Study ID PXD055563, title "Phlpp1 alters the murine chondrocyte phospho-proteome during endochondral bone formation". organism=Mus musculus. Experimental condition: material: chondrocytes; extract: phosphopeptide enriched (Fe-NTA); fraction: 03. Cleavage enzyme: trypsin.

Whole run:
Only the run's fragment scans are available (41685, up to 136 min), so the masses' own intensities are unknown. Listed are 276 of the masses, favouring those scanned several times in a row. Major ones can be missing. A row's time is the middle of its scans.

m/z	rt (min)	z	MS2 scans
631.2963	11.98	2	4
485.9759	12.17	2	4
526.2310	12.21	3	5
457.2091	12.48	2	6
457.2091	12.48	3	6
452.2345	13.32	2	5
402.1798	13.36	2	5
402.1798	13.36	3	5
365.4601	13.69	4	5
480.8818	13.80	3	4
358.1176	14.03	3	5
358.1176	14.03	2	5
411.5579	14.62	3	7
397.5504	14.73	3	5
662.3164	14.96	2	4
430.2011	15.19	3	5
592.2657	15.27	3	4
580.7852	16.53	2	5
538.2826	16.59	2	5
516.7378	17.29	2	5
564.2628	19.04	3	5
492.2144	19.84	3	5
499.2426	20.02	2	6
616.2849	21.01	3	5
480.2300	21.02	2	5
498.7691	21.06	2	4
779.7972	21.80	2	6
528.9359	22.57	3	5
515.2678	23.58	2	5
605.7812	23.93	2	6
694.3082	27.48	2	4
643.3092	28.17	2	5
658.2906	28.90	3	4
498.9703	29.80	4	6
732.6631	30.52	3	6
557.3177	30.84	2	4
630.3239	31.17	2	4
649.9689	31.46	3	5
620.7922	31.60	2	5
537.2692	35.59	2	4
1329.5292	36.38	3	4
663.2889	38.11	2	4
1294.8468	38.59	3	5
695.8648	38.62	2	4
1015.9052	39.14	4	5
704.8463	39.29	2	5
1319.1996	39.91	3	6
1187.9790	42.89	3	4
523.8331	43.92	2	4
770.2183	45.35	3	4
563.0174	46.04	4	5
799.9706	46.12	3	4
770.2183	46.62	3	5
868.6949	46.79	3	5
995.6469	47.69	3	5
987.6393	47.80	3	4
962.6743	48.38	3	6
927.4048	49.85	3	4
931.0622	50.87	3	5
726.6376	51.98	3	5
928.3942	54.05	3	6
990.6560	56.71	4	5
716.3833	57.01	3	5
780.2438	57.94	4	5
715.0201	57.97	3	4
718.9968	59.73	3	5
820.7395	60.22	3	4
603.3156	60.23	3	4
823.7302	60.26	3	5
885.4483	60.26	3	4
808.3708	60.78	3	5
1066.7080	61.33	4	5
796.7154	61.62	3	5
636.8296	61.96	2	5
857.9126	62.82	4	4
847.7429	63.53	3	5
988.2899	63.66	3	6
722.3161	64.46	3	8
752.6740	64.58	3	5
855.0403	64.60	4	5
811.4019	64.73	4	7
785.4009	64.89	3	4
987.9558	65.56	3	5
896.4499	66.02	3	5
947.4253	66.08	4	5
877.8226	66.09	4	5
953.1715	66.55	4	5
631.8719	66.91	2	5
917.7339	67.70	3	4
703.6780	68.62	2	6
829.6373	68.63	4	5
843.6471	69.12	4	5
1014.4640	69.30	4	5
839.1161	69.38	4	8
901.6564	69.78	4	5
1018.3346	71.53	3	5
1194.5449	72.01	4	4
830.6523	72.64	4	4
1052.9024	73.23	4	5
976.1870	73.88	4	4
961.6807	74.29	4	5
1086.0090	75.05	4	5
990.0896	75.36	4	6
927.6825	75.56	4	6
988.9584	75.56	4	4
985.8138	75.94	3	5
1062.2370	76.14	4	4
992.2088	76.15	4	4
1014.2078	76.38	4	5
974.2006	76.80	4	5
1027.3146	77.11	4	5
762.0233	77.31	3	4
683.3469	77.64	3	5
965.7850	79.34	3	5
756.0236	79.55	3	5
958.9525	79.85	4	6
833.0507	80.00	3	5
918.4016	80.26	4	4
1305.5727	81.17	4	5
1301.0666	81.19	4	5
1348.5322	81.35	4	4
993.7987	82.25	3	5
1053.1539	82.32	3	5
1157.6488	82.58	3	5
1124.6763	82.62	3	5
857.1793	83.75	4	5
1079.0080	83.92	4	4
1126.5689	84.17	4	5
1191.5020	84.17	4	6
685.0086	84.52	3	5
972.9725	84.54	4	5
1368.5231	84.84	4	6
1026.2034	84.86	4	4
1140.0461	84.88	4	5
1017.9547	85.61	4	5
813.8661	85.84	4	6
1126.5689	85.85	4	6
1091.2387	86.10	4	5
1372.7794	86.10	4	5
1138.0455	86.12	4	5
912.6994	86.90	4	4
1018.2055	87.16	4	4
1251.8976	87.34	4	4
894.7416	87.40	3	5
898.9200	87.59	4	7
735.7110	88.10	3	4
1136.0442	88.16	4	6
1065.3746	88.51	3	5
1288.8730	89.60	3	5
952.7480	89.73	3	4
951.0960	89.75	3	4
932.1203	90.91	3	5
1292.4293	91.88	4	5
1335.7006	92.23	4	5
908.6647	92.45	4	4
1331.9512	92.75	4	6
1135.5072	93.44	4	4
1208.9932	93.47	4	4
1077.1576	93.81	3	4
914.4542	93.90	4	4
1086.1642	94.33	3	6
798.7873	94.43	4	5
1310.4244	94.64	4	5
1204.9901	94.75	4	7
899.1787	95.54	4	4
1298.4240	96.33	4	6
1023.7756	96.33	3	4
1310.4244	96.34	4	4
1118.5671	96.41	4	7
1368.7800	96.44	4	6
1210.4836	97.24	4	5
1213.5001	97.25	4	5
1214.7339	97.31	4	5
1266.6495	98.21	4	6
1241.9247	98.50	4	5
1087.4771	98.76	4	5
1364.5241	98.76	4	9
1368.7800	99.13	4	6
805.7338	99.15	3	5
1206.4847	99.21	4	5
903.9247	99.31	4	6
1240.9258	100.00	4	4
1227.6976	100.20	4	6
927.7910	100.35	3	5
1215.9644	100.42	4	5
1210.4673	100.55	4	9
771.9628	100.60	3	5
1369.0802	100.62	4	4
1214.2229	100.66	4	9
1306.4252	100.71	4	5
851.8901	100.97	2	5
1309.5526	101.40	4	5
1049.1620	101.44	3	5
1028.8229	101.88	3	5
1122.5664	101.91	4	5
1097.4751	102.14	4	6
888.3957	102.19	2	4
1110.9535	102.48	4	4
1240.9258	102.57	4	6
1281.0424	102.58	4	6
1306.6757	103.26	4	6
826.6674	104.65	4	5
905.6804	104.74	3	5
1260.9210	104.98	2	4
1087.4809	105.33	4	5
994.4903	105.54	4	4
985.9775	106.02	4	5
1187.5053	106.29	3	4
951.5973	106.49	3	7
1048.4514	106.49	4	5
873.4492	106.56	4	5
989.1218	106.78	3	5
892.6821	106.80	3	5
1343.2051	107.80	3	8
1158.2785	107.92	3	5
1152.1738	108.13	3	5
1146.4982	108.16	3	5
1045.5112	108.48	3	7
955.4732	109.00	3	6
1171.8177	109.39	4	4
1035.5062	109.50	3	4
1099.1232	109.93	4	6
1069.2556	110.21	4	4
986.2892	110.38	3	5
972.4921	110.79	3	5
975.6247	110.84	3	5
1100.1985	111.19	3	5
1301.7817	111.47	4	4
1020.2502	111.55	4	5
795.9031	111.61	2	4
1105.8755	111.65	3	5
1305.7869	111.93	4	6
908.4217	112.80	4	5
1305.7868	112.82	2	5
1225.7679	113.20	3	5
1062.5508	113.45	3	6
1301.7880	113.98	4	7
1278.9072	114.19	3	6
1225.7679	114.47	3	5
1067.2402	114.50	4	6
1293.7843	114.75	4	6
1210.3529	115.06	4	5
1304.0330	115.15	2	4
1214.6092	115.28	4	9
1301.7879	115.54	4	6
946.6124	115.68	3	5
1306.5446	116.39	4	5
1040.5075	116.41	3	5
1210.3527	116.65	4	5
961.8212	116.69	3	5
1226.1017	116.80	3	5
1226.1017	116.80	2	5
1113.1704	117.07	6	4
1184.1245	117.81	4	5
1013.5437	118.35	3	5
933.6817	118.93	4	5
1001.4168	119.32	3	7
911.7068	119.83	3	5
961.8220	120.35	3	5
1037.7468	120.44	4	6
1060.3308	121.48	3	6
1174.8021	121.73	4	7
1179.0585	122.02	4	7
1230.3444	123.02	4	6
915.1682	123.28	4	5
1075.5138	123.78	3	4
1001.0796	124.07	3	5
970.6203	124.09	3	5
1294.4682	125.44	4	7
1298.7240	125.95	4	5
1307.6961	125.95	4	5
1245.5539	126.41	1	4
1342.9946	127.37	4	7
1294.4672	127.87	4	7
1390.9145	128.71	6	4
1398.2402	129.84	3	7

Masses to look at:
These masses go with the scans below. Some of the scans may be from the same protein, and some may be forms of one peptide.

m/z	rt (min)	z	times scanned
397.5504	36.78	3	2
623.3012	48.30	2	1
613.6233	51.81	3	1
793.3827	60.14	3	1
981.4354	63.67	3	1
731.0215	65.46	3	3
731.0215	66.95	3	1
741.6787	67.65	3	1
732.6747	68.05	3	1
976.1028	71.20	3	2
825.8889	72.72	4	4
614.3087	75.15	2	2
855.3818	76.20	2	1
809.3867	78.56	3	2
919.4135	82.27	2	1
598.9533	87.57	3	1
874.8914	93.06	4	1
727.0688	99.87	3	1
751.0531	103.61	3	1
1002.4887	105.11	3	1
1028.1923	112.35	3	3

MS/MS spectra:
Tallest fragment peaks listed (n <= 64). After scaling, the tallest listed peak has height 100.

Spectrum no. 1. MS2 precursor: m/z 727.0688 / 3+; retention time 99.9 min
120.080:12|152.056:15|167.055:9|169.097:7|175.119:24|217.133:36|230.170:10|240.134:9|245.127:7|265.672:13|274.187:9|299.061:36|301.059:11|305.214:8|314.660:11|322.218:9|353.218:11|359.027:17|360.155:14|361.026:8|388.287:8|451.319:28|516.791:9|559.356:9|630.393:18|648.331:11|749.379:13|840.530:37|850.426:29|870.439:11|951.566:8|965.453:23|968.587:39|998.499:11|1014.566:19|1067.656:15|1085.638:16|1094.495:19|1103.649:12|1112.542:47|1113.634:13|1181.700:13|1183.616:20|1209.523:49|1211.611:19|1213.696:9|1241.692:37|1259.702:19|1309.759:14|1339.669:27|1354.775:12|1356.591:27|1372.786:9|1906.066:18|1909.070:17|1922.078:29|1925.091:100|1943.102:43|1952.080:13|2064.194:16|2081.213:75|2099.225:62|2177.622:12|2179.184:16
Peptide candidates: {"[TMTpro]-RS[Phospho]LEQNVQLPAALLSR": "99%"}
Source protein: DNA replication licensing factor MCM7 (Mcm7, Q61881)
Fragment annotation: 175.119 [y(1)], 240.134 [internal PAA], 245.127 [y(2)-NH3], 265.672 [b(2)-H3PO4^2+], 305.214 [whole tag], 314.660 [b(2)^2+], 322.218 [b(3)-H3PO4^2+], 353.218 [internal LPAA], 559.356 [y(5)], 630.393 [y(6)], 840.530 [y(8)], 870.439 [b(4)], 951.566 [y(9)-NH3], 968.587 [y(9)], 998.499 [b(5)], 1014.566 [b(6)-H3PO4], 1067.656 [y(10)], 1112.542 [b(6)], 1113.634 [b(7)-H3PO4], 1181.700 [y(11)], 1183.616 [a(7)], 1211.611 [b(7)], 1241.692 [b(8)-H3PO4], 1309.759 [y(12)], 1339.669 [b(8)], 1354.775 [b(9)-H3PO4], 2179.184 [prec]

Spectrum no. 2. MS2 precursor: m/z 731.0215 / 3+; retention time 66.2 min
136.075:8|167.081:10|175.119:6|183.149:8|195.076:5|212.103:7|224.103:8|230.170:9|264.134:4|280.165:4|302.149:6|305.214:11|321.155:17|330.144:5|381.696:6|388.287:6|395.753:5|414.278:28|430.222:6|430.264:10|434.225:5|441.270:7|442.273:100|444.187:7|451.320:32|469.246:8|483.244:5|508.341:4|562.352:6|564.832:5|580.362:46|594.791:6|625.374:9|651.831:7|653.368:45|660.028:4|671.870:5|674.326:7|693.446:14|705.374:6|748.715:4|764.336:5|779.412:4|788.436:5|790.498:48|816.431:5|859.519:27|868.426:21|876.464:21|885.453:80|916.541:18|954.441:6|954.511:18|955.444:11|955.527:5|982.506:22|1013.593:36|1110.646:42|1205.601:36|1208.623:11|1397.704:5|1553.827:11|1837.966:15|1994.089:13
Peptide candidates: {"[TMTpro]-HPNYS[Phospho]PPGS[Phospho]PIEK[TMTpro]": "99%"}
Source protein: Zinc finger transcription factor Trps1 (Trps1, Q925H1)
Fragment annotation: 136.075 [imm. Y], 212.103 [internal PN], 305.214 [whole tag], 395.753 [y(4)^2+], 414.278 [a(1)], 430.264 [y(5)-H3PO4^2+], 442.273 [b(1)], 451.320 [y(1)], 562.352 [y(2)-H2O], 580.362 [y(2)], 625.374 [a(3)], 653.368 [b(3)], 693.446 [y(3)], 788.436 [a(4)], 790.498 [y(4)], 816.431 [b(4)], 859.519 [y(5)-H3PO4], 885.453 [b(5)-H3PO4], 916.541 [y(6)-H3PO4], 982.506 [b(6)-H3PO4], 1013.593 [y(7)-H3PO4], 1110.646 [y(8)-H3PO4], 1208.623 [y(8)]

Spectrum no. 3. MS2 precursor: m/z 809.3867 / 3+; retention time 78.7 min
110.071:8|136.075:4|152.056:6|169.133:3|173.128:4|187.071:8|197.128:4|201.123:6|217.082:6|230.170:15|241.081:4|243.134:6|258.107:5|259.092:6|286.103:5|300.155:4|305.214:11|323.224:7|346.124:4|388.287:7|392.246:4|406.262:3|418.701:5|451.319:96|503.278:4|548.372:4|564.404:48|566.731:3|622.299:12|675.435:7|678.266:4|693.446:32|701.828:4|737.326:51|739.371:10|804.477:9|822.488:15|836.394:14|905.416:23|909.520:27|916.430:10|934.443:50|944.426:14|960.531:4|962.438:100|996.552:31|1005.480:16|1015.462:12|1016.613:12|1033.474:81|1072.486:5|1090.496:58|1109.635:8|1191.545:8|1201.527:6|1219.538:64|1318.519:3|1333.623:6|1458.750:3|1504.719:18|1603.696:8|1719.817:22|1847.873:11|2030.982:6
Peptide candidates: {"[TMTpro]-SDDDVS[Phospho]GAGELSSEELK[TMTpro]": "99%"}
Source protein: DNA replication licensing factor MCM7 (Mcm7, Q61881)
Fragment annotation: 173.128 [internal LS-CO], 187.071 [internal GE], 201.123 [internal LS], 217.082 [internal SE], 241.081 [internal EE-H2O], 243.134 [internal EL], 258.107 [internal AGE], 259.092 [internal EE], 300.155 [internal GEL], 305.214 [whole tag], 346.124 [internal SEE], 392.246 [b(1)], 451.319 [y(1)], 564.404 [y(2)], 622.299 [b(3)], 675.435 [y(3)-H2O], 693.446 [y(3)], 737.326 [b(4)], 804.477 [y(4)-H2O], 822.488 [y(4)], 836.394 [b(5)], 905.416 [b(6)-H3PO4], 909.520 [y(5)], 962.438 [b(7)-H3PO4], 996.552 [y(6)], 1033.474 [b(8)-H3PO4], 1090.496 [b(9)-H3PO4], 1109.635 [y(7)], 1219.538 [b(10)-H3PO4]

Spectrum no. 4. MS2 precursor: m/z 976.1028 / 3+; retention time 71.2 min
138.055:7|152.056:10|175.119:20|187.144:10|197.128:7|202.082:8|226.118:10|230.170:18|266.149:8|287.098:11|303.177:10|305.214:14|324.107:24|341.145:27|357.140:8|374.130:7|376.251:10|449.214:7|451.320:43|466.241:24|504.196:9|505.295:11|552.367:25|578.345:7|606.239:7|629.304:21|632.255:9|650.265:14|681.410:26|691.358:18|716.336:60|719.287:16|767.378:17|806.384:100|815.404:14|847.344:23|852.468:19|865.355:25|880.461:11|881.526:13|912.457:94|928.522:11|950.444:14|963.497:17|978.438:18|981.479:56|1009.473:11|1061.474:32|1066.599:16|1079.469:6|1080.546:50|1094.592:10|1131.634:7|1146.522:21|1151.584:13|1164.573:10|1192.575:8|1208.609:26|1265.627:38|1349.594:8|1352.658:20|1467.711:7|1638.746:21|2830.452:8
Peptide candidates: {"[TMTpro]-AEADDPQDMAC[Carbamidomethyl]T[Phospho]PSGDSLETK[TMTpro]": "60%", "[TMTpro]-AEADDPQDMAC[Carbamidomethyl]TPS[Phospho]GDSLETK[TMTpro]": "30%"}
Localization is not certain.
Source protein: Zinc finger transcription factor Trps1 (Trps1, Q925H1)
Fragment annotation, taking the likeliest candidate: 305.214 [whole tag], 341.145 [internal DPQ], 357.140 [internal PSGD], 376.251 [b(1)], 451.320 [y(1)], 505.295 [b(2)], 552.367 [y(2)], 681.410 [y(3)], 691.358 [b(4)], 806.384 [b(5)], 881.526 [y(5)], 1146.522 [b(8)]

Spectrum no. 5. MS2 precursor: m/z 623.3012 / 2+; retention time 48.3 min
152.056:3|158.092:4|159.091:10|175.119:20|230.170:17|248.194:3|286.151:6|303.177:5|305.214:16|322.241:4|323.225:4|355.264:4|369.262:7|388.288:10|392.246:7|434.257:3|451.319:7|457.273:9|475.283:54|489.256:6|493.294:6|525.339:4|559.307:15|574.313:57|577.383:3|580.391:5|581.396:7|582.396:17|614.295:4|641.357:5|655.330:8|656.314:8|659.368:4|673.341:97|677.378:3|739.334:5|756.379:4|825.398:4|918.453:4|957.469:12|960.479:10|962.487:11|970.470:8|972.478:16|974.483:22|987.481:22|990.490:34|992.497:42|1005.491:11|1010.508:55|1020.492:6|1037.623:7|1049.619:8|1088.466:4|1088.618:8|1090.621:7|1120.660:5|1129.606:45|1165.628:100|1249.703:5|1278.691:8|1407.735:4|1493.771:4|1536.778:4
Peptide candidates: {"[TMTpro]-ST[Phospho]PSWQR": "99%"}
Source protein: Signal-induced proliferation-associated 1-like protein 1 (Sipa1l1, Q8C0T5)
Fragment annotation: 158.092 [y(1)-NH3], 159.091 [imm. W], 175.119 [y(1)], 286.151 [y(2)-NH3], 303.177 [y(2)], 305.214 [whole tag], 392.246 [b(1)], 475.283 [b(2)-H3PO4], 489.256 [y(3)], 574.313 [prec-H3PO4^2+], 614.295 [prec-H2O^2+], 655.330 [y(5)-H2O], 656.314 [y(5)-NH3], 659.368 [b(4)-H3PO4], 673.341 [y(5)], 739.334 [b(4)-H2O], 756.379 [y(6)-H3PO4]

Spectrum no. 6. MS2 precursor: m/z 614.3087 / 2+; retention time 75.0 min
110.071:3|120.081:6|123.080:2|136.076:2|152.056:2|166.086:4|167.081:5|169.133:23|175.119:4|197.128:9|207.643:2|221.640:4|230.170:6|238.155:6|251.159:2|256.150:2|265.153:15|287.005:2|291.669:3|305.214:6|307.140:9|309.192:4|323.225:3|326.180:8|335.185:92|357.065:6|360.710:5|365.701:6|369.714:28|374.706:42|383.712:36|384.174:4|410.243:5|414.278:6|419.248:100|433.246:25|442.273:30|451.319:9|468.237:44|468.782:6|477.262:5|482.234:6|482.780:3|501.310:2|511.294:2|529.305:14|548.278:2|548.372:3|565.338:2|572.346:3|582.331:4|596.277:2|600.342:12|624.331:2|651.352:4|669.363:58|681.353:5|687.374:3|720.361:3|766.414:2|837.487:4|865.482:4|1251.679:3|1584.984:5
Peptide candidates: {"[TMTpro]-HSAS[Phospho]PVVF": "99%"}
Source protein: Signal-induced proliferation-associated 1-like protein 1 (Sipa1l1, Q8C0T5)
Fragment annotation: 110.071 [imm. H], 120.081 [imm. F], 166.086 [y(1)], 169.133 [internal PV-CO], 197.128 [internal PV], 265.153 [y(2)], 305.214 [whole tag], 335.185 [b(4)-H3PO4^2+], 383.712 [b(5)-H3PO4^2+], 384.174 [b(4)^2+], 414.278 [a(1)], 433.246 [b(6)-H3PO4^2+], 442.273 [b(1)], 482.234 [b(6)^2+], 482.780 [b(7)-H3PO4^2+], 501.310 [a(2)], 511.294 [b(2)-H2O], 529.305 [b(2)], 572.346 [a(3)], 582.331 [b(3)-H2O], 600.342 [b(3)], 669.363 [b(4)-H3PO4], 766.414 [b(5)-H3PO4], 865.482 [b(6)-H3PO4]

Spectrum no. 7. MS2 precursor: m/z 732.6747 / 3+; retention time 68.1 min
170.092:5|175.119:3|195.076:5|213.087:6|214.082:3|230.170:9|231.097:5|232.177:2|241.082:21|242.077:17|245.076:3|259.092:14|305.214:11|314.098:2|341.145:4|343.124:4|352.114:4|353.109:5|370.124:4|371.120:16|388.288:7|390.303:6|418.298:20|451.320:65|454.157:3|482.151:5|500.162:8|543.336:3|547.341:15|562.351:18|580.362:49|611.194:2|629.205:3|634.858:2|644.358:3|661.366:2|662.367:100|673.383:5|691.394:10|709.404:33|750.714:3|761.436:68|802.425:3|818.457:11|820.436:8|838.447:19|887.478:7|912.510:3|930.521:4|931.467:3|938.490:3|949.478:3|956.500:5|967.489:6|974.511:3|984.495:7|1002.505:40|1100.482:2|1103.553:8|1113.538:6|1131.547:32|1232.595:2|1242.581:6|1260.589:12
Peptide candidates: {"[TMTpro]-IEDVGS[Phospho]DEEEEEK[TMTpro]": "99%"}
Source protein: Heat shock protein HSP 90-alpha (Hsp90aa1, P07901)
Fragment annotation: 231.097 [internal EE-CO], 241.082 [internal EE-H2O], 245.076 [internal ED], 259.092 [internal EE], 305.214 [whole tag], 390.303 [a(1)], 418.298 [b(1)], 451.320 [y(1)], 547.341 [b(2)], 562.351 [y(2)-H2O], 580.362 [y(2)], 644.358 [b(3)-H2O], 662.367 [b(3)], 691.394 [y(3)-H2O], 709.404 [y(3)], 761.436 [b(4)], 818.457 [b(5)], 820.436 [y(4)-H2O], 838.447 [y(4)], 887.478 [b(6)-H3PO4], 949.478 [y(5)-H2O], 967.489 [y(5)], 1002.505 [b(7)-H3PO4], 1100.482 [b(7)], 1131.547 [b(8)-H3PO4], 1260.589 [b(9)-H3PO4]

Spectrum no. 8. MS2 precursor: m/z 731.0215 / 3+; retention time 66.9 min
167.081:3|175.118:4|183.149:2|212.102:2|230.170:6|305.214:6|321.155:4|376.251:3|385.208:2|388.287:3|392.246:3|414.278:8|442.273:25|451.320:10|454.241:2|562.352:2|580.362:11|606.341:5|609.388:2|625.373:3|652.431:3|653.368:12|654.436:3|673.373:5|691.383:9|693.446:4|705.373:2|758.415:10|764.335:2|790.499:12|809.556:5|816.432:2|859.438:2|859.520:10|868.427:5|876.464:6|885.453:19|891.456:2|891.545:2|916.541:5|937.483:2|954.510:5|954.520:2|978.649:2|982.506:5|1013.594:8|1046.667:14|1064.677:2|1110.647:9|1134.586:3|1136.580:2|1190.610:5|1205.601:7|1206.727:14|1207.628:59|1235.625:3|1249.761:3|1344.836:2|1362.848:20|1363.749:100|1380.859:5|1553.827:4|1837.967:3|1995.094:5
The same precursor as scan 2. Shared peaks include scan 2's b(1), b(3), b(4), y(1), y(2), y(3) and y(4).
Peptide candidates: {"[TMTpro]-HPNYS[Phospho]PPGS[Phospho]PIEK[TMTpro]": "99%"}
Source protein: Zinc finger transcription factor Trps1 (Trps1, Q925H1)
Fragment annotation: 305.214 [whole tag], 414.278 [a(1)], 442.273 [b(1)], 451.320 [y(1)], 562.352 [y(2)-H2O], 580.362 [y(2)], 625.373 [a(3)], 653.368 [b(3)], 693.446 [y(3)], 790.499 [y(4)], 816.432 [b(4)], 859.520 [y(5)-H3PO4], 885.453 [b(5)-H3PO4], 916.541 [y(6)-H3PO4], 982.506 [b(6)-H3PO4], 1013.594 [y(7)-H3PO4], 1110.647 [y(8)-H3PO4], 1136.580 [b(8)-H3PO4], 1190.610 [y(8)-H2O]

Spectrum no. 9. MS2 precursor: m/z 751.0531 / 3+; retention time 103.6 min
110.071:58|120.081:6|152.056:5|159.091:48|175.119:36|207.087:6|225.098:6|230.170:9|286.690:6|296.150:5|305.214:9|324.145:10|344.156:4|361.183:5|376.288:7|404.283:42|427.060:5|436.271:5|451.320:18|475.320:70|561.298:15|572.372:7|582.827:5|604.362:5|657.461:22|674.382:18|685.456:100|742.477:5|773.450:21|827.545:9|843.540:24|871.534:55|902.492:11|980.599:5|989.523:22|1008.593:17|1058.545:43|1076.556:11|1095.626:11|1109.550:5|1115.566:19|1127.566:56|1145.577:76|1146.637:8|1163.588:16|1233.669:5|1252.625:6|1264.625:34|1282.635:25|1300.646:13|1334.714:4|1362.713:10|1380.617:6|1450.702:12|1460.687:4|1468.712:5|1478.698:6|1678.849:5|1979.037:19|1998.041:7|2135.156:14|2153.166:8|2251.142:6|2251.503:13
Peptide candidates: {"[TMTpro]-VAPLWHSS[Phospho]SEVLSLADR": "95%"}
Source protein: Signal-induced proliferation-associated 1-like protein 1 (Sipa1l1, Q8C0T5)
Fragment annotation: 110.071 [imm. H], 159.091 [imm. W], 175.119 [y(1)], 207.087 [internal HS-H2O], 225.098 [internal HS], 296.150 [internal WH-CO], 305.214 [whole tag], 324.145 [internal WH], 344.156 [y(3)-NH3], 361.183 [y(3)], 376.288 [a(1)], 404.283 [b(1)], 475.320 [b(2)], 561.298 [y(5)], 572.372 [b(3)], 582.827 [b(8)-H3PO4^2+], 657.461 [a(4)], 674.382 [y(6)], 685.456 [b(4)], 773.450 [y(7)], 843.540 [a(5)], 871.534 [b(5)], 902.492 [y(8)], 980.599 [a(6)], 989.523 [y(9)], 1008.593 [b(6)], 1058.545 [y(10)-H3PO4], 1095.626 [b(7)], 1145.577 [y(11)-H3PO4], 1282.635 [y(12)-H3PO4], 1380.617 [y(12)], 1450.702 [a(10)], 1460.687 [b(10)-H2O], 1468.712 [y(13)-H3PO4], 1478.698 [b(10)], 1678.849 [y(15)-H3PO4], 1979.037 [b(16)-H3PO4], 2251.142 [prec]

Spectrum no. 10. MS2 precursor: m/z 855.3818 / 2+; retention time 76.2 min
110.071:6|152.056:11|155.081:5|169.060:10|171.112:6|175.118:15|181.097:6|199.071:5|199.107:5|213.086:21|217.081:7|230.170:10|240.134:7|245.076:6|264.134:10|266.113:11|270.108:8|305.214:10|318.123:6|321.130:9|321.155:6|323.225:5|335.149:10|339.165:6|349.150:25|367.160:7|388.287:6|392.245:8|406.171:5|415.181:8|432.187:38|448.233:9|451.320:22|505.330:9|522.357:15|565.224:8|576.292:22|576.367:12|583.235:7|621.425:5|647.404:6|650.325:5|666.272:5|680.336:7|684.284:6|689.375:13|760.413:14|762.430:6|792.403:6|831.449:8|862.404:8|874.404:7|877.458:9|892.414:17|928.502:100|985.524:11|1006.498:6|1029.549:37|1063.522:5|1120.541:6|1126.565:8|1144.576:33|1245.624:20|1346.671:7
Peptide candidates: {"[Acetyl]-S[Phospho]GPTTDTPAAIQIC[Carbamidomethyl]R": "98%"}
Source protein: Isoform A of Cytosolic acyl coenzyme A thioester hydrolase (Acot7, Q91V12-2) (or a close relative)
Fragment annotation: 155.081 [internal GP], 169.060 [b(2)-H3PO4], 171.112 [internal PT-CO], 175.118 [y(1)], 181.097 [internal PT-H2O], 199.071 [internal TD-H2O], 199.107 [internal PT], 217.081 [internal TD], 240.134 [internal PAA], 266.113 [b(3)-H3PO4], 318.123 [y(2)-NH3], 335.149 [y(2)], 367.160 [b(4)-H3PO4], 415.181 [internal PTTD], 448.233 [y(3)], 576.292 [y(4)], 583.235 [b(6)-H3PO4], 684.284 [b(7)-H3PO4], 689.375 [y(5)], 760.413 [y(6)], 831.449 [y(7)], 928.502 [y(8)], 1029.549 [y(9)], 1126.565 [y(10)-H2O], 1144.576 [y(10)], 1245.624 [y(11)], 1346.671 [y(12)]

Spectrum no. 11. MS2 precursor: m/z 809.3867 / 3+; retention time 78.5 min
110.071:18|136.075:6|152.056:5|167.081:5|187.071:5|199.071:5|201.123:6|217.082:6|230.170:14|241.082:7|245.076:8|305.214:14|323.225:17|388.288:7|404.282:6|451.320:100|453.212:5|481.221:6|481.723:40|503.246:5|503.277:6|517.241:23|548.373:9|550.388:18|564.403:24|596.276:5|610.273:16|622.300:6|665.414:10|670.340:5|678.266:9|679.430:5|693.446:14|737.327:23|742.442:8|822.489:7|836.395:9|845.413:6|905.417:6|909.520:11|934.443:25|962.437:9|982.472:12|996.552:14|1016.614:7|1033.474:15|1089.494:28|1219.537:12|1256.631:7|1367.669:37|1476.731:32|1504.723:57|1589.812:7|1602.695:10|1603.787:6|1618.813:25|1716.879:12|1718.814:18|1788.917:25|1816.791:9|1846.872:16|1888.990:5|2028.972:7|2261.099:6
Same precursor as scan 3 and at about the same time. Shared peaks include that scan's b(4), b(5), y(1), y(2), y(3), y(4), y(5) and y(6).
Peptide candidates: {"[TMTpro]-SDDDVS[Phospho]GAGELSSEELK[TMTpro]": "99%"}
Source protein: DNA replication licensing factor MCM7 (Mcm7, Q61881)
Fragment annotation: 305.214 [whole tag], 451.320 [y(1)], 564.403 [y(2)], 622.300 [b(3)], 693.446 [y(3)], 737.327 [b(4)], 822.489 [y(4)], 836.395 [b(5)], 845.413 [y(13)^2+], 905.417 [b(6)-H3PO4], 909.520 [y(5)], 962.437 [b(7)-H3PO4], 996.552 [y(6)], 1033.474 [b(8)-H3PO4], 1219.537 [b(10)-H3PO4]

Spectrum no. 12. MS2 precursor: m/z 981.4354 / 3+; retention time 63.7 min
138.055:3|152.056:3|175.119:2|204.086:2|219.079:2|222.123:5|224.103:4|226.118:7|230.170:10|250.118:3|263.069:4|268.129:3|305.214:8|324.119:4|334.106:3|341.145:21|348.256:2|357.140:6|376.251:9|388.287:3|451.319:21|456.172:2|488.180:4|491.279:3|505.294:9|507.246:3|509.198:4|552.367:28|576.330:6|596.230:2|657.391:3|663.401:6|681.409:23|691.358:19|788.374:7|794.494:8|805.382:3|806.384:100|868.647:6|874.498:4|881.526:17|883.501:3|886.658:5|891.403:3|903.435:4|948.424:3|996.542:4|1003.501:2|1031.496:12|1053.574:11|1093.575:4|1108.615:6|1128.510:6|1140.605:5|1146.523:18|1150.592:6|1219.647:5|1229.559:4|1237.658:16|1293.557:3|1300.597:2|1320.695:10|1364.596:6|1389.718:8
Peptide candidates: {"[TMTpro]-AEADDPQDM[Oxidation]AC[Carbamidomethyl]T[Phospho]PSGDSLETK[TMTpro]": "98%"}
Source protein: Zinc finger transcription factor Trps1 (Trps1, Q925H1)
Fragment annotation: 219.079 [internal M[Oxidation]A], 226.118 [internal PQ], 263.069 [internal DM[Oxidation]], 305.214 [whole tag], 334.106 [internal DM[Oxidation]A], 341.145 [internal DPQ], 348.256 [a(1)], 357.140 [internal PSGD], 376.251 [b(1)], 451.319 [y(1)], 456.172 [internal DDPQ], 488.180 [internal PQDM[Oxidation]], 505.294 [b(2)], 552.367 [y(2)], 576.330 [b(3)], 663.401 [y(3)-H2O], 681.409 [y(3)], 691.358 [b(4)], 788.374 [b(5)-H2O], 794.494 [y(4)], 806.384 [b(5)], 881.526 [y(5)], 903.435 [b(6)], 1003.501 [a(7)], 1031.496 [b(7)], 1053.574 [y(7)], 1128.510 [b(8)-H2O], 1140.605 [y(8)], 1146.523 [b(8)], 1219.647 [y(9)-H2O], 1229.559 [b(9)-CH4SO], 1237.658 [y(9)], 1293.557 [b(9)], 1300.597 [b(10)-CH4SO], 1320.695 [y(10)-H3PO4], 1364.596 [b(10)]

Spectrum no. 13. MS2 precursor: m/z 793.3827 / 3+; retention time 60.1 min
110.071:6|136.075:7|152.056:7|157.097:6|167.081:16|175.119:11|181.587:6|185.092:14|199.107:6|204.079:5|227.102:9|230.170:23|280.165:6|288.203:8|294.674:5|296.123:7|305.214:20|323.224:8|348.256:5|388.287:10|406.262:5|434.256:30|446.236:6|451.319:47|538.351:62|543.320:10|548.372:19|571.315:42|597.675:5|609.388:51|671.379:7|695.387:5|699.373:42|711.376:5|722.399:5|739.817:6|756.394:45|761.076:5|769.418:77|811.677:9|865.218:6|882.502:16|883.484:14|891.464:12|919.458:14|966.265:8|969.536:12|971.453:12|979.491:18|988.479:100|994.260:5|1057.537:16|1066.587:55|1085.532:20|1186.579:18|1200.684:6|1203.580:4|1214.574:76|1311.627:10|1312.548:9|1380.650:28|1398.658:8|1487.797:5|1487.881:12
Peptide candidates: {"[TMTpro]-EHQGYS[Phospho]PEPSIC[Carbamidomethyl]ASK[TMTpro]": "99%"}
Source protein: Rearranged L-myc fusion sequence (Rlf, A2A7F4)
Fragment annotation: 110.071 [imm. H], 136.075 [imm. Y], 157.097 [internal PS-CO], 167.081 [internal PS-H2O], 185.092 [internal PS], 199.107 [internal PE-CO], 227.102 [internal PE], 305.214 [whole tag], 406.262 [a(1)], 434.256 [b(1)], 451.319 [y(1)], 538.351 [y(2)], 543.320 [a(2)], 571.315 [b(2)], 609.388 [y(3)], 671.379 [a(3)], 699.373 [b(3)], 739.817 [b(10)-H2O^2+], 756.394 [b(4)], 769.418 [y(4)], 882.502 [y(5)], 891.464 [a(5)], 919.458 [b(5)], 969.536 [y(6)], 988.479 [b(6)-H3PO4], 1066.587 [y(7)], 1085.532 [b(7)-H3PO4], 1214.574 [b(8)-H3PO4], 1311.627 [b(9)-H3PO4], 1312.548 [b(8)], 1398.658 [b(10)-H3PO4]

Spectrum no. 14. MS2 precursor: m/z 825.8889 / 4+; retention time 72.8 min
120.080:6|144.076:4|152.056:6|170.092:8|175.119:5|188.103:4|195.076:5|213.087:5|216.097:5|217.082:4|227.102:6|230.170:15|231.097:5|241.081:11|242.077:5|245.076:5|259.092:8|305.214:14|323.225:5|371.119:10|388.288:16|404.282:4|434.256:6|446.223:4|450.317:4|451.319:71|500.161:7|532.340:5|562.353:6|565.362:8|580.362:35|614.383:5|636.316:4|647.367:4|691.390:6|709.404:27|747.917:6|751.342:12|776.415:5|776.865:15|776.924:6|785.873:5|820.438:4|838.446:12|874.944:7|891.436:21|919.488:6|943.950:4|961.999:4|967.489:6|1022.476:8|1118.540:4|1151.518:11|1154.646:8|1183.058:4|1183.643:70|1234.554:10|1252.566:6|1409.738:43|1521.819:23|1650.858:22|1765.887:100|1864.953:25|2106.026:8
Relative to scan 7, this peptide measures about 1104.52 Da heavier. Recurring here: scan 7's y(1), y(2), y(3), y(4) and y(5).
Peptide candidates: {"[TMTpro]-ESDDK[TMTpro]PEIEDVGS[Phospho]DEEEEEK[TMTpro]": "99%"}
Source protein: Heat shock protein HSP 90-alpha (Hsp90aa1, P07901)
Fragment annotation: 217.082 [internal ED-CO], 227.102 [internal PE], 231.097 [internal EE-CO], 241.081 [internal EE-H2O], 245.076 [internal ED], 259.092 [internal EE], 305.214 [whole tag], 434.256 [b(1)], 451.319 [y(1)], 562.353 [y(2)-H2O], 580.362 [y(2)], 636.316 [b(3)], 691.390 [y(3)-H2O], 709.404 [y(3)], 751.342 [b(4)], 820.438 [y(4)-H2O], 838.446 [y(4)], 874.944 [b(10)-H2O^2+], 961.999 [b(12)^2+], 967.489 [y(5)], 1118.540 [b(15)-H3PO4^2+], 1183.058 [b(16)-H3PO4^2+], 1183.643 [b(5)], 1409.738 [b(7)]

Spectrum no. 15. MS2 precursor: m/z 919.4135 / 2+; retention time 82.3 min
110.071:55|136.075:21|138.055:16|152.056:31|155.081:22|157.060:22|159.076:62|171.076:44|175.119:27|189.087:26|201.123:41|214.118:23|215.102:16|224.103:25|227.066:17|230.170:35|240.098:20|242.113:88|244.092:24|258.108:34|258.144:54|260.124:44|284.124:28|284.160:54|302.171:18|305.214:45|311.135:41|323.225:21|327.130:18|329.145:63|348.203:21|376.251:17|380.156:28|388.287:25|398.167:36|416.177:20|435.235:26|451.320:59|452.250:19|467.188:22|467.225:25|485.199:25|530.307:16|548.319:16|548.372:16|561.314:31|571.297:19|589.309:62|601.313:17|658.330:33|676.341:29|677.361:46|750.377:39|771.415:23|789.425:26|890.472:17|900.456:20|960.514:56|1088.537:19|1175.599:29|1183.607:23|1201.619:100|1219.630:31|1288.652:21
Peptide candidates: not identified

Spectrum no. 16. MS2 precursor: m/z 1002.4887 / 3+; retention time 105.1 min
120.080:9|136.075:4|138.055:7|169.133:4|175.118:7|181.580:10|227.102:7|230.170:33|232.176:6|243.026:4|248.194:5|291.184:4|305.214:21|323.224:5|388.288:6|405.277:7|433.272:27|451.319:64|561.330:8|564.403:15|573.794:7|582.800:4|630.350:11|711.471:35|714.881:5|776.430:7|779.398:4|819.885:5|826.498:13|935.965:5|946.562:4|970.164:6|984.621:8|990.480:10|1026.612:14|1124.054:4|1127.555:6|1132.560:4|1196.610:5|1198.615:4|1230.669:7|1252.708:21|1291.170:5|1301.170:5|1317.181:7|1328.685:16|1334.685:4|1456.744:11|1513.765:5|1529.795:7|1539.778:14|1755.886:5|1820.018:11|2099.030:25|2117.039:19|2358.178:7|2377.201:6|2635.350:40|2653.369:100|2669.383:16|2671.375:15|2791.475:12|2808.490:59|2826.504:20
Peptide candidates: {"[TMTpro]-QQS[Phospho]TGSDRLSQT[Phospho]PESLDFLK[TMTpro]": "50%", "[TMTpro]-QQS[Phospho]TGSDRLS[Phospho]QTPESLDFLK[TMTpro]": "25%", "[TMTpro]-QQST[Phospho]GSDRLSQT[Phospho]PESLDFLK[TMTpro]": "10%"}
Localization is not certain.
Source protein: Unconventional myosin-Ie (Myo1e, E9Q634)
Fragment annotation, taking the likeliest candidate: 120.080 [imm. F], 305.214 [whole tag], 405.277 [a(1)], 433.272 [b(1)], 451.319 [y(1)], 561.330 [b(2)], 564.403 [y(2)], 573.794 [b(8)-H3PO4^2+], 630.350 [b(3)-H3PO4], 711.471 [y(3)], 826.498 [y(4)], 990.480 [b(7)-H3PO4], 1026.612 [y(6)], 1252.708 [y(8)], 1820.018 [y(13)-H3PO4]

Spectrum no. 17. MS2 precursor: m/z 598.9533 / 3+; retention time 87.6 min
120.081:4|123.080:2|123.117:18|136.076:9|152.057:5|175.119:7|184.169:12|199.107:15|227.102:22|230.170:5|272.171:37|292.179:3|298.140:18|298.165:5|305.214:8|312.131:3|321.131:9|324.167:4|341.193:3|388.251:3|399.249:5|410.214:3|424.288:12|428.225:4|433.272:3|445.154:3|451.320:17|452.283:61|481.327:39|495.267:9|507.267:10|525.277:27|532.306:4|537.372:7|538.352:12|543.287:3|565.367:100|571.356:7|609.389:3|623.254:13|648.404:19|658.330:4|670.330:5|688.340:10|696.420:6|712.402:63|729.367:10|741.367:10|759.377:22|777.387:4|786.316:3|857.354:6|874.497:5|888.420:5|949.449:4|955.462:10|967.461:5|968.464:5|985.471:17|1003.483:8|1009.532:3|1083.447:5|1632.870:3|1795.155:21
Peptide candidates: {"[TMTpro]-FLM[Oxidation]PEAYPSS[Phospho]PR": "95%"}
Source protein: Signal-induced proliferation-associated 1-like protein 1 (Sipa1l1, Q8C0T5)
Fragment annotation: 120.081 [imm. F], 136.076 [imm. Y], 175.119 [y(1)], 199.107 [internal PE-CO], 227.102 [internal PE], 272.171 [y(2)], 298.140 [internal PEA], 305.214 [whole tag], 312.131 [y(5)^2+], 341.193 [y(3)-H3PO4], 424.288 [a(1)], 428.225 [y(4)-H3PO4], 452.283 [b(1)], 525.277 [y(5)-H3PO4], 537.372 [a(2)], 565.367 [b(2)], 623.254 [y(5)], 648.404 [b(3)-CH4SO], 688.340 [y(6)-H3PO4], 712.402 [b(3)], 759.377 [y(7)-H3PO4], 786.316 [y(6)], 857.354 [y(7)], 874.497 [b(5)-CH4SO], 888.420 [y(8)-H3PO4], 985.471 [y(9)-H3PO4], 1009.532 [b(6)], 1083.447 [y(9)]

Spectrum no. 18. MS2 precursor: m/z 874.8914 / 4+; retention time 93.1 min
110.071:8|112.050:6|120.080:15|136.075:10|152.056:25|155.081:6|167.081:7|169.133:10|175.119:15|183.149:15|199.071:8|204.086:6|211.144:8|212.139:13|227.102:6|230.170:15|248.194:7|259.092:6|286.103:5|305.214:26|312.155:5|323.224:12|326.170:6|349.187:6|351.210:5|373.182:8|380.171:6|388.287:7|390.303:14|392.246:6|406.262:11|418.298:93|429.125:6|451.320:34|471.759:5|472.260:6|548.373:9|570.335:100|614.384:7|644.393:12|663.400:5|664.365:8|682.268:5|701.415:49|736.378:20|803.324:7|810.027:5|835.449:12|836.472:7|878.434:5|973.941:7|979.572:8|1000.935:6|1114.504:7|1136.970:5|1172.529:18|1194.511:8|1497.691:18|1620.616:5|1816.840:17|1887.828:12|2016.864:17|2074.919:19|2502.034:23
Peptide candidates: {"[TMTpro]-LPEGPVDS[Phospho]EDEEEEEEEIDRTDPLQGR": "90%"}
Source protein: Rap guanine nucleotide exchange factor (GEF) 6 (Rapgef6, Q5NCJ1)
Fragment annotation: 175.119 [y(1)], 305.214 [whole tag], 312.155 [internal PVD], 326.170 [internal DPL], 373.182 [internal DRT], 390.303 [a(1)], 418.298 [b(1)], 471.759 [y(8)^2+], 472.260 [y(8)^2+ M+1], 570.335 [y(5)], 644.393 [b(3)], 701.415 [b(4)], 2502.034 [y(21)-H3PO4]

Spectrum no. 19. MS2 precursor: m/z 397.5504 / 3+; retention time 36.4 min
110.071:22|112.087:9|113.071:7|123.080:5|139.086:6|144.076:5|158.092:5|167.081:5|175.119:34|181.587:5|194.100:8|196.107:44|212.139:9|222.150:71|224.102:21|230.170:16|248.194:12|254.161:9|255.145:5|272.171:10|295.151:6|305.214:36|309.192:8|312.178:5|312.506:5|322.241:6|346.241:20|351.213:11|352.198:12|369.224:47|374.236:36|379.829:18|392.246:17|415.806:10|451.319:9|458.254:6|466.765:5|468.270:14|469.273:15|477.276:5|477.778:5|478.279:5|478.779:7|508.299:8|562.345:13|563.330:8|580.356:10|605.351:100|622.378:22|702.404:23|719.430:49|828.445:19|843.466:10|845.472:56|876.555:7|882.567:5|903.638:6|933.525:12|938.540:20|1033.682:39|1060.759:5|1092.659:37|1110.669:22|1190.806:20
Peptide candidates: {"[TMTpro]-S[Phospho]PRPPPR": "70%", "[TMTpro]-S[Phospho]PPRPPR": "25%"}
The peaks leave doubt about the order of one residue pair.
Source protein: MNTK1 (Kcnk12, Q76M80), if the peptide is right
Fragment annotation, taking the likeliest candidate: 112.087 [imm. R-NH3], 158.092 [y(1)-NH3], 175.119 [y(1)], 254.161 [y(2)-H2O], 255.145 [y(2)-NH3], 272.171 [y(2)], 305.214 [whole tag], 351.213 [y(3)-H2O], 352.198 [y(3)-NH3], 369.224 [y(3)], 605.351 [y(5)-NH3], 622.378 [y(5)], 702.404 [y(6)-NH3], 719.430 [y(6)]

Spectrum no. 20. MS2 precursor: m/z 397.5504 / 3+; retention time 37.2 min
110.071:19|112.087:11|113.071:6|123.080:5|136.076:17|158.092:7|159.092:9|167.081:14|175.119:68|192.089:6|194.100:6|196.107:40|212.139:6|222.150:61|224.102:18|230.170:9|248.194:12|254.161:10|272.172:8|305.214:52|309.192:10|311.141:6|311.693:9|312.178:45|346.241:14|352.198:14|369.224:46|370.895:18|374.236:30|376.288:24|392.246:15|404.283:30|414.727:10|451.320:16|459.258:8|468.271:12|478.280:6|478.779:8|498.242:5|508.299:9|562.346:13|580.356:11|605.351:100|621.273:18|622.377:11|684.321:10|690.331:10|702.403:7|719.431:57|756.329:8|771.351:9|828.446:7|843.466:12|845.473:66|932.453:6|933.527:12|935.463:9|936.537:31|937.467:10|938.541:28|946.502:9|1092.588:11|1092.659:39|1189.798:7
Peptide candidates: {"[TMTpro]-S[Phospho]PRPPPR": "75%", "[TMTpro]-S[Phospho]PPRPPR": "20%"}
The peaks leave doubt about the order of one residue pair.
Source protein: MNTK1 (Kcnk12, Q76M80), if the peptide is right
Fragment annotation, taking the likeliest candidate: 112.087 [imm. R-NH3], 158.092 [y(1)-NH3], 175.119 [y(1)], 254.161 [y(2)-H2O], 272.172 [y(2)], 305.214 [whole tag], 311.693 [y(5)^2+], 352.198 [y(3)-NH3], 369.224 [y(3)], 605.351 [y(5)-NH3], 622.377 [y(5)], 702.403 [y(6)-NH3], 719.431 [y(6)]

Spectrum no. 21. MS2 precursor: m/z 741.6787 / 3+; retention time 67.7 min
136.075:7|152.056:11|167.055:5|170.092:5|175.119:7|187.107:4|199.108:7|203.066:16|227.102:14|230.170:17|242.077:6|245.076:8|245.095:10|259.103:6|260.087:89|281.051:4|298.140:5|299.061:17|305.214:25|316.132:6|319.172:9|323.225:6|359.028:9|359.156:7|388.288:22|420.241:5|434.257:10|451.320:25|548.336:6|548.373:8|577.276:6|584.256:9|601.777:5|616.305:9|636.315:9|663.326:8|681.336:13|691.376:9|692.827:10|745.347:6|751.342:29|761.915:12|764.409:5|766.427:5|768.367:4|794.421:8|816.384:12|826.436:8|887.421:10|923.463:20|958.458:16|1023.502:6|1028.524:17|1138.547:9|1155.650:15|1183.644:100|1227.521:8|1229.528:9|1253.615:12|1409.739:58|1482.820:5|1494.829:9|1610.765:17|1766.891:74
Compared with scan 14, the neutral mass is about 1077.51 Da lighter. The peaks in common include scan 14's b(1), b(3), b(4), b(5) and b(7).
Peptide candidates: {"[TMTpro]-ESDDK[TMTpro]PEIEDVGS[Phospho]D": "99%"}
Source protein: Heat shock protein HSP 90-alpha (Hsp90aa1, P07901)
Fragment annotation: 199.108 [internal PE-CO], 203.066 [y(2)-H3PO4], 227.102 [internal PE], 245.076 [internal ED], 260.087 [y(3)-H3PO4], 305.214 [whole tag], 359.156 [y(4)-H3PO4], 434.257 [b(1)], 548.336 [internal DK[TMTpro]], 584.256 [internal PEIED], 636.315 [b(3)], 751.342 [b(4)], 761.915 [b(8)^2+], 826.436 [b(9)^2+], 1155.650 [a(5)], 1183.644 [b(5)], 1409.739 [b(7)], 1766.891 [b(10)]

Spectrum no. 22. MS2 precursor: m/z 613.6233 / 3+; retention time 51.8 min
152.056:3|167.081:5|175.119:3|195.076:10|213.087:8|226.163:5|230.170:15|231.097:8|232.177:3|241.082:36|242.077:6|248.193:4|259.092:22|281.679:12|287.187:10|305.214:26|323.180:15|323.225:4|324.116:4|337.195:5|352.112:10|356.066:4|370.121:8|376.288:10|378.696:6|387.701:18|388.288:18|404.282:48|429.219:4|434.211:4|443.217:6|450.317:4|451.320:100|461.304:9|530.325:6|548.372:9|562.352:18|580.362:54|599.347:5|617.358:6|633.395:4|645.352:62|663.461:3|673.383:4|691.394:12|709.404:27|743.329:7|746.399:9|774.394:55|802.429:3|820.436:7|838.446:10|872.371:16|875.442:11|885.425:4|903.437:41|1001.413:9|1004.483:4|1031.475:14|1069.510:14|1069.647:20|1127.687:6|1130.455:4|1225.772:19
Compared with scan 7, this peptide measures about 357.15 Da lighter. The peaks in common include that scan's y(1), y(2), y(3) and y(4). Shifted by that mass: scan 7's b(4) to 404.282 (b(1) here), b(5) to 461.304 (b(2) here), b(7) to 743.329 (b(4) here).
Peptide candidates: {"[TMTpro]-VGS[Phospho]DEEEEEK[TMTpro]": "99%"}
Source protein: Heat shock protein HSP 90-alpha (Hsp90aa1, P07901)
Fragment annotation: 226.163 [y(1)^2+], 231.097 [internal EE-CO], 241.082 [internal EE-H2O], 259.092 [internal EE], 281.679 [y(2)-H2O^2+], 305.214 [whole tag], 376.288 [a(1)], 404.282 [b(1)], 451.320 [y(1)], 461.304 [b(2)], 530.325 [b(3)-H3PO4], 562.352 [y(2)-H2O], 580.362 [y(2)], 645.352 [b(4)-H3PO4], 691.394 [y(3)-H2O], 709.404 [y(3)], 743.329 [b(4)], 774.394 [b(5)-H3PO4], 820.436 [y(4)-H2O], 838.446 [y(4)], 872.371 [b(5)], 903.437 [b(6)-H3PO4], 1001.413 [b(6)], 1130.455 [b(7)]

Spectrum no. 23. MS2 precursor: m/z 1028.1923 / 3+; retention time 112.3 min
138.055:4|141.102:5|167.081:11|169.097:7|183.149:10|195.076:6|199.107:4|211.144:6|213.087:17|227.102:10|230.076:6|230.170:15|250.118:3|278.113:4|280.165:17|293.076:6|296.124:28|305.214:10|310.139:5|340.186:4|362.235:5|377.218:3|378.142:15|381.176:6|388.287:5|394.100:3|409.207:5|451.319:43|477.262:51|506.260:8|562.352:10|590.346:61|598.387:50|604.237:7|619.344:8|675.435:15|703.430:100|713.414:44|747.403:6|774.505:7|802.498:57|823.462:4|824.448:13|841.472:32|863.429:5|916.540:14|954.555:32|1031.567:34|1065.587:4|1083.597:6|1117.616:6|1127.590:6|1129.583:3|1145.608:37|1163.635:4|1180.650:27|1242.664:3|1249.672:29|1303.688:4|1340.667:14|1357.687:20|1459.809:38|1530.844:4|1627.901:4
Peptide candidates: {"[TMTpro]-GDLLVNDNPDPAPLS[Phospho]PELQDFK[TMTpro]": "99%"}
Source protein: Zinc finger transcription factor Trps1 (Trps1, Q925H1)
Fragment annotation: 141.102 [internal PA-CO], 169.097 [internal PA], 183.149 [internal PL-CO], 199.107 [internal PE-CO], 211.144 [internal PL], 213.087 [internal PD], 227.102 [internal PE], 230.076 [internal ND], 305.214 [whole tag], 310.139 [internal PDP], 340.186 [internal PEL], 362.235 [b(1)], 378.142 [internal PLS[Phospho]], 381.176 [internal PDPA], 394.100 [internal S[Phospho]PE], 451.319 [y(1)], 477.262 [b(2)], 562.352 [a(3)], 590.346 [b(3)], 598.387 [y(2)], 604.237 [internal PLS[Phospho]PE], 675.435 [a(4)], 703.430 [b(4)], 713.414 [y(3)], 774.505 [a(5)], 802.498 [b(5)], 823.462 [y(4)-H2O], 824.448 [y(4)-NH3], 841.472 [y(4)], 916.540 [b(6)], 954.555 [y(5)], 1031.567 [b(7)], 1065.587 [y(6)-H2O], 1083.597 [y(6)], 1117.616 [a(8)], 1127.590 [b(8)-H2O], 1145.608 [b(8)], 1163.635 [y(7)-NH3], 1180.650 [y(7)], 1242.664 [b(9)], 1249.672 [y(8)-H3PO4], 1340.667 [b(10)-NH3], 1357.687 [b(10)], 1459.809 [y(10)-H3PO4], 1530.844 [y(11)-H3PO4], 1627.901 [y(12)-H3PO4]

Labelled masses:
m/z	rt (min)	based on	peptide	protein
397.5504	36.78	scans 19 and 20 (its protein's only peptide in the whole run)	[TMTpro]-S[Phospho]PRPPPR (uncertain)	Kcnk12, if the peptide is right (rests on one peptide)
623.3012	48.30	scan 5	[TMTpro]-ST[Phospho]PSWQR	Sipa1l1
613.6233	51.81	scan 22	[TMTpro]-VGS[Phospho]DEEEEEK[TMTpro]	Hsp90aa1
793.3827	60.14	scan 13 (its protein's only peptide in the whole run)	[TMTpro]-EHQGYS[Phospho]PEPSIC[Carbamidomethyl]ASK[TMTpro]	Rlf (rests on one peptide)
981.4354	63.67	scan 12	[TMTpro]-AEADDPQDM[Oxidation]AC[Carbamidomethyl]T[Phospho]PSGDSLETK[TMTpro]	Trps1
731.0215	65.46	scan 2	[TMTpro]-HPNYS[Phospho]PPGS[Phospho]PIEK[TMTpro]	Trps1
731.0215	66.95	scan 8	[TMTpro]-HPNYS[Phospho]PPGS[Phospho]PIEK[TMTpro]	Trps1
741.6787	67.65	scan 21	[TMTpro]-ESDDK[TMTpro]PEIEDVGS[Phospho]D	Hsp90aa1
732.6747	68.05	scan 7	[TMTpro]-IEDVGS[Phospho]DEEEEEK[TMTpro]	Hsp90aa1
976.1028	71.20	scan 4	[TMTpro]-AEADDPQDMAC[Carbamidomethyl]T[Phospho]PSGDSLETK[TMTpro] (site uncertain)	Trps1
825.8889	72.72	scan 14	[TMTpro]-ESDDK[TMTpro]PEIEDVGS[Phospho]DEEEEEK[TMTpro]	Hsp90aa1
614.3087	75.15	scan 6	[TMTpro]-HSAS[Phospho]PVVF	Sipa1l1
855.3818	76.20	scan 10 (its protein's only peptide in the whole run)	[Acetyl]-S[Phospho]GPTTDTPAAIQIC[Carbamidomethyl]R	Acot7 (or a close relative) (rests on one peptide)
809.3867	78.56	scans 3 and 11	[TMTpro]-SDDDVS[Phospho]GAGELSSEELK[TMTpro]	Mcm7
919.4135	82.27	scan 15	not assigned	-
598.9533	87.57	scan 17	[TMTpro]-FLM[Oxidation]PEAYPSS[Phospho]PR	Sipa1l1
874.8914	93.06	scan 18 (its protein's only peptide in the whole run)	[TMTpro]-LPEGPVDS[Phospho]EDEEEEEEEIDRTDPLQGR	Rapgef6 (rests on one peptide)
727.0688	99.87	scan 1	[TMTpro]-RS[Phospho]LEQNVQLPAALLSR	Mcm7
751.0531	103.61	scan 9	[TMTpro]-VAPLWHSS[Phospho]SEVLSLADR	Sipa1l1
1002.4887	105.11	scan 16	[TMTpro]-QQS[Phospho]TGSDRLSQT[Phospho]PESLDFLK[TMTpro] (site uncertain)	Myo1e
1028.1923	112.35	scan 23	[TMTpro]-GDLLVNDNPDPAPLS[Phospho]PELQDFK[TMTpro]	Trps1

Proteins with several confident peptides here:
- Scans 1, 3 and 11: 2 peptides of DNA replication licensing factor MCM7 (Mcm7, Q61881). These scans cover residues 309-325 and 499-514 of its 719 residues.
- Scans 2, 4, 8, 12 and 23: 3 peptides of Zinc finger transcription factor Trps1 (Trps1, Q925H1). These scans cover residues 131-151, 202-223 and 1077-1089 of its 1281 residues.
- Scans 5, 6, 9 and 17: 4 peptides of Signal-induced proliferation-associated 1-like protein 1 (Sipa1l1, Q8C0T5). These scans cover residues 153-164, 1200-1206, 1338-1354 and 1409-1416 of its 1782 residues.
- Scans 7, 14, 21 and 22: 4 peptides of Heat shock protein HSP 90-alpha (Hsp90aa1, P07901). These scans cover residues 251-270 of its 733 residues.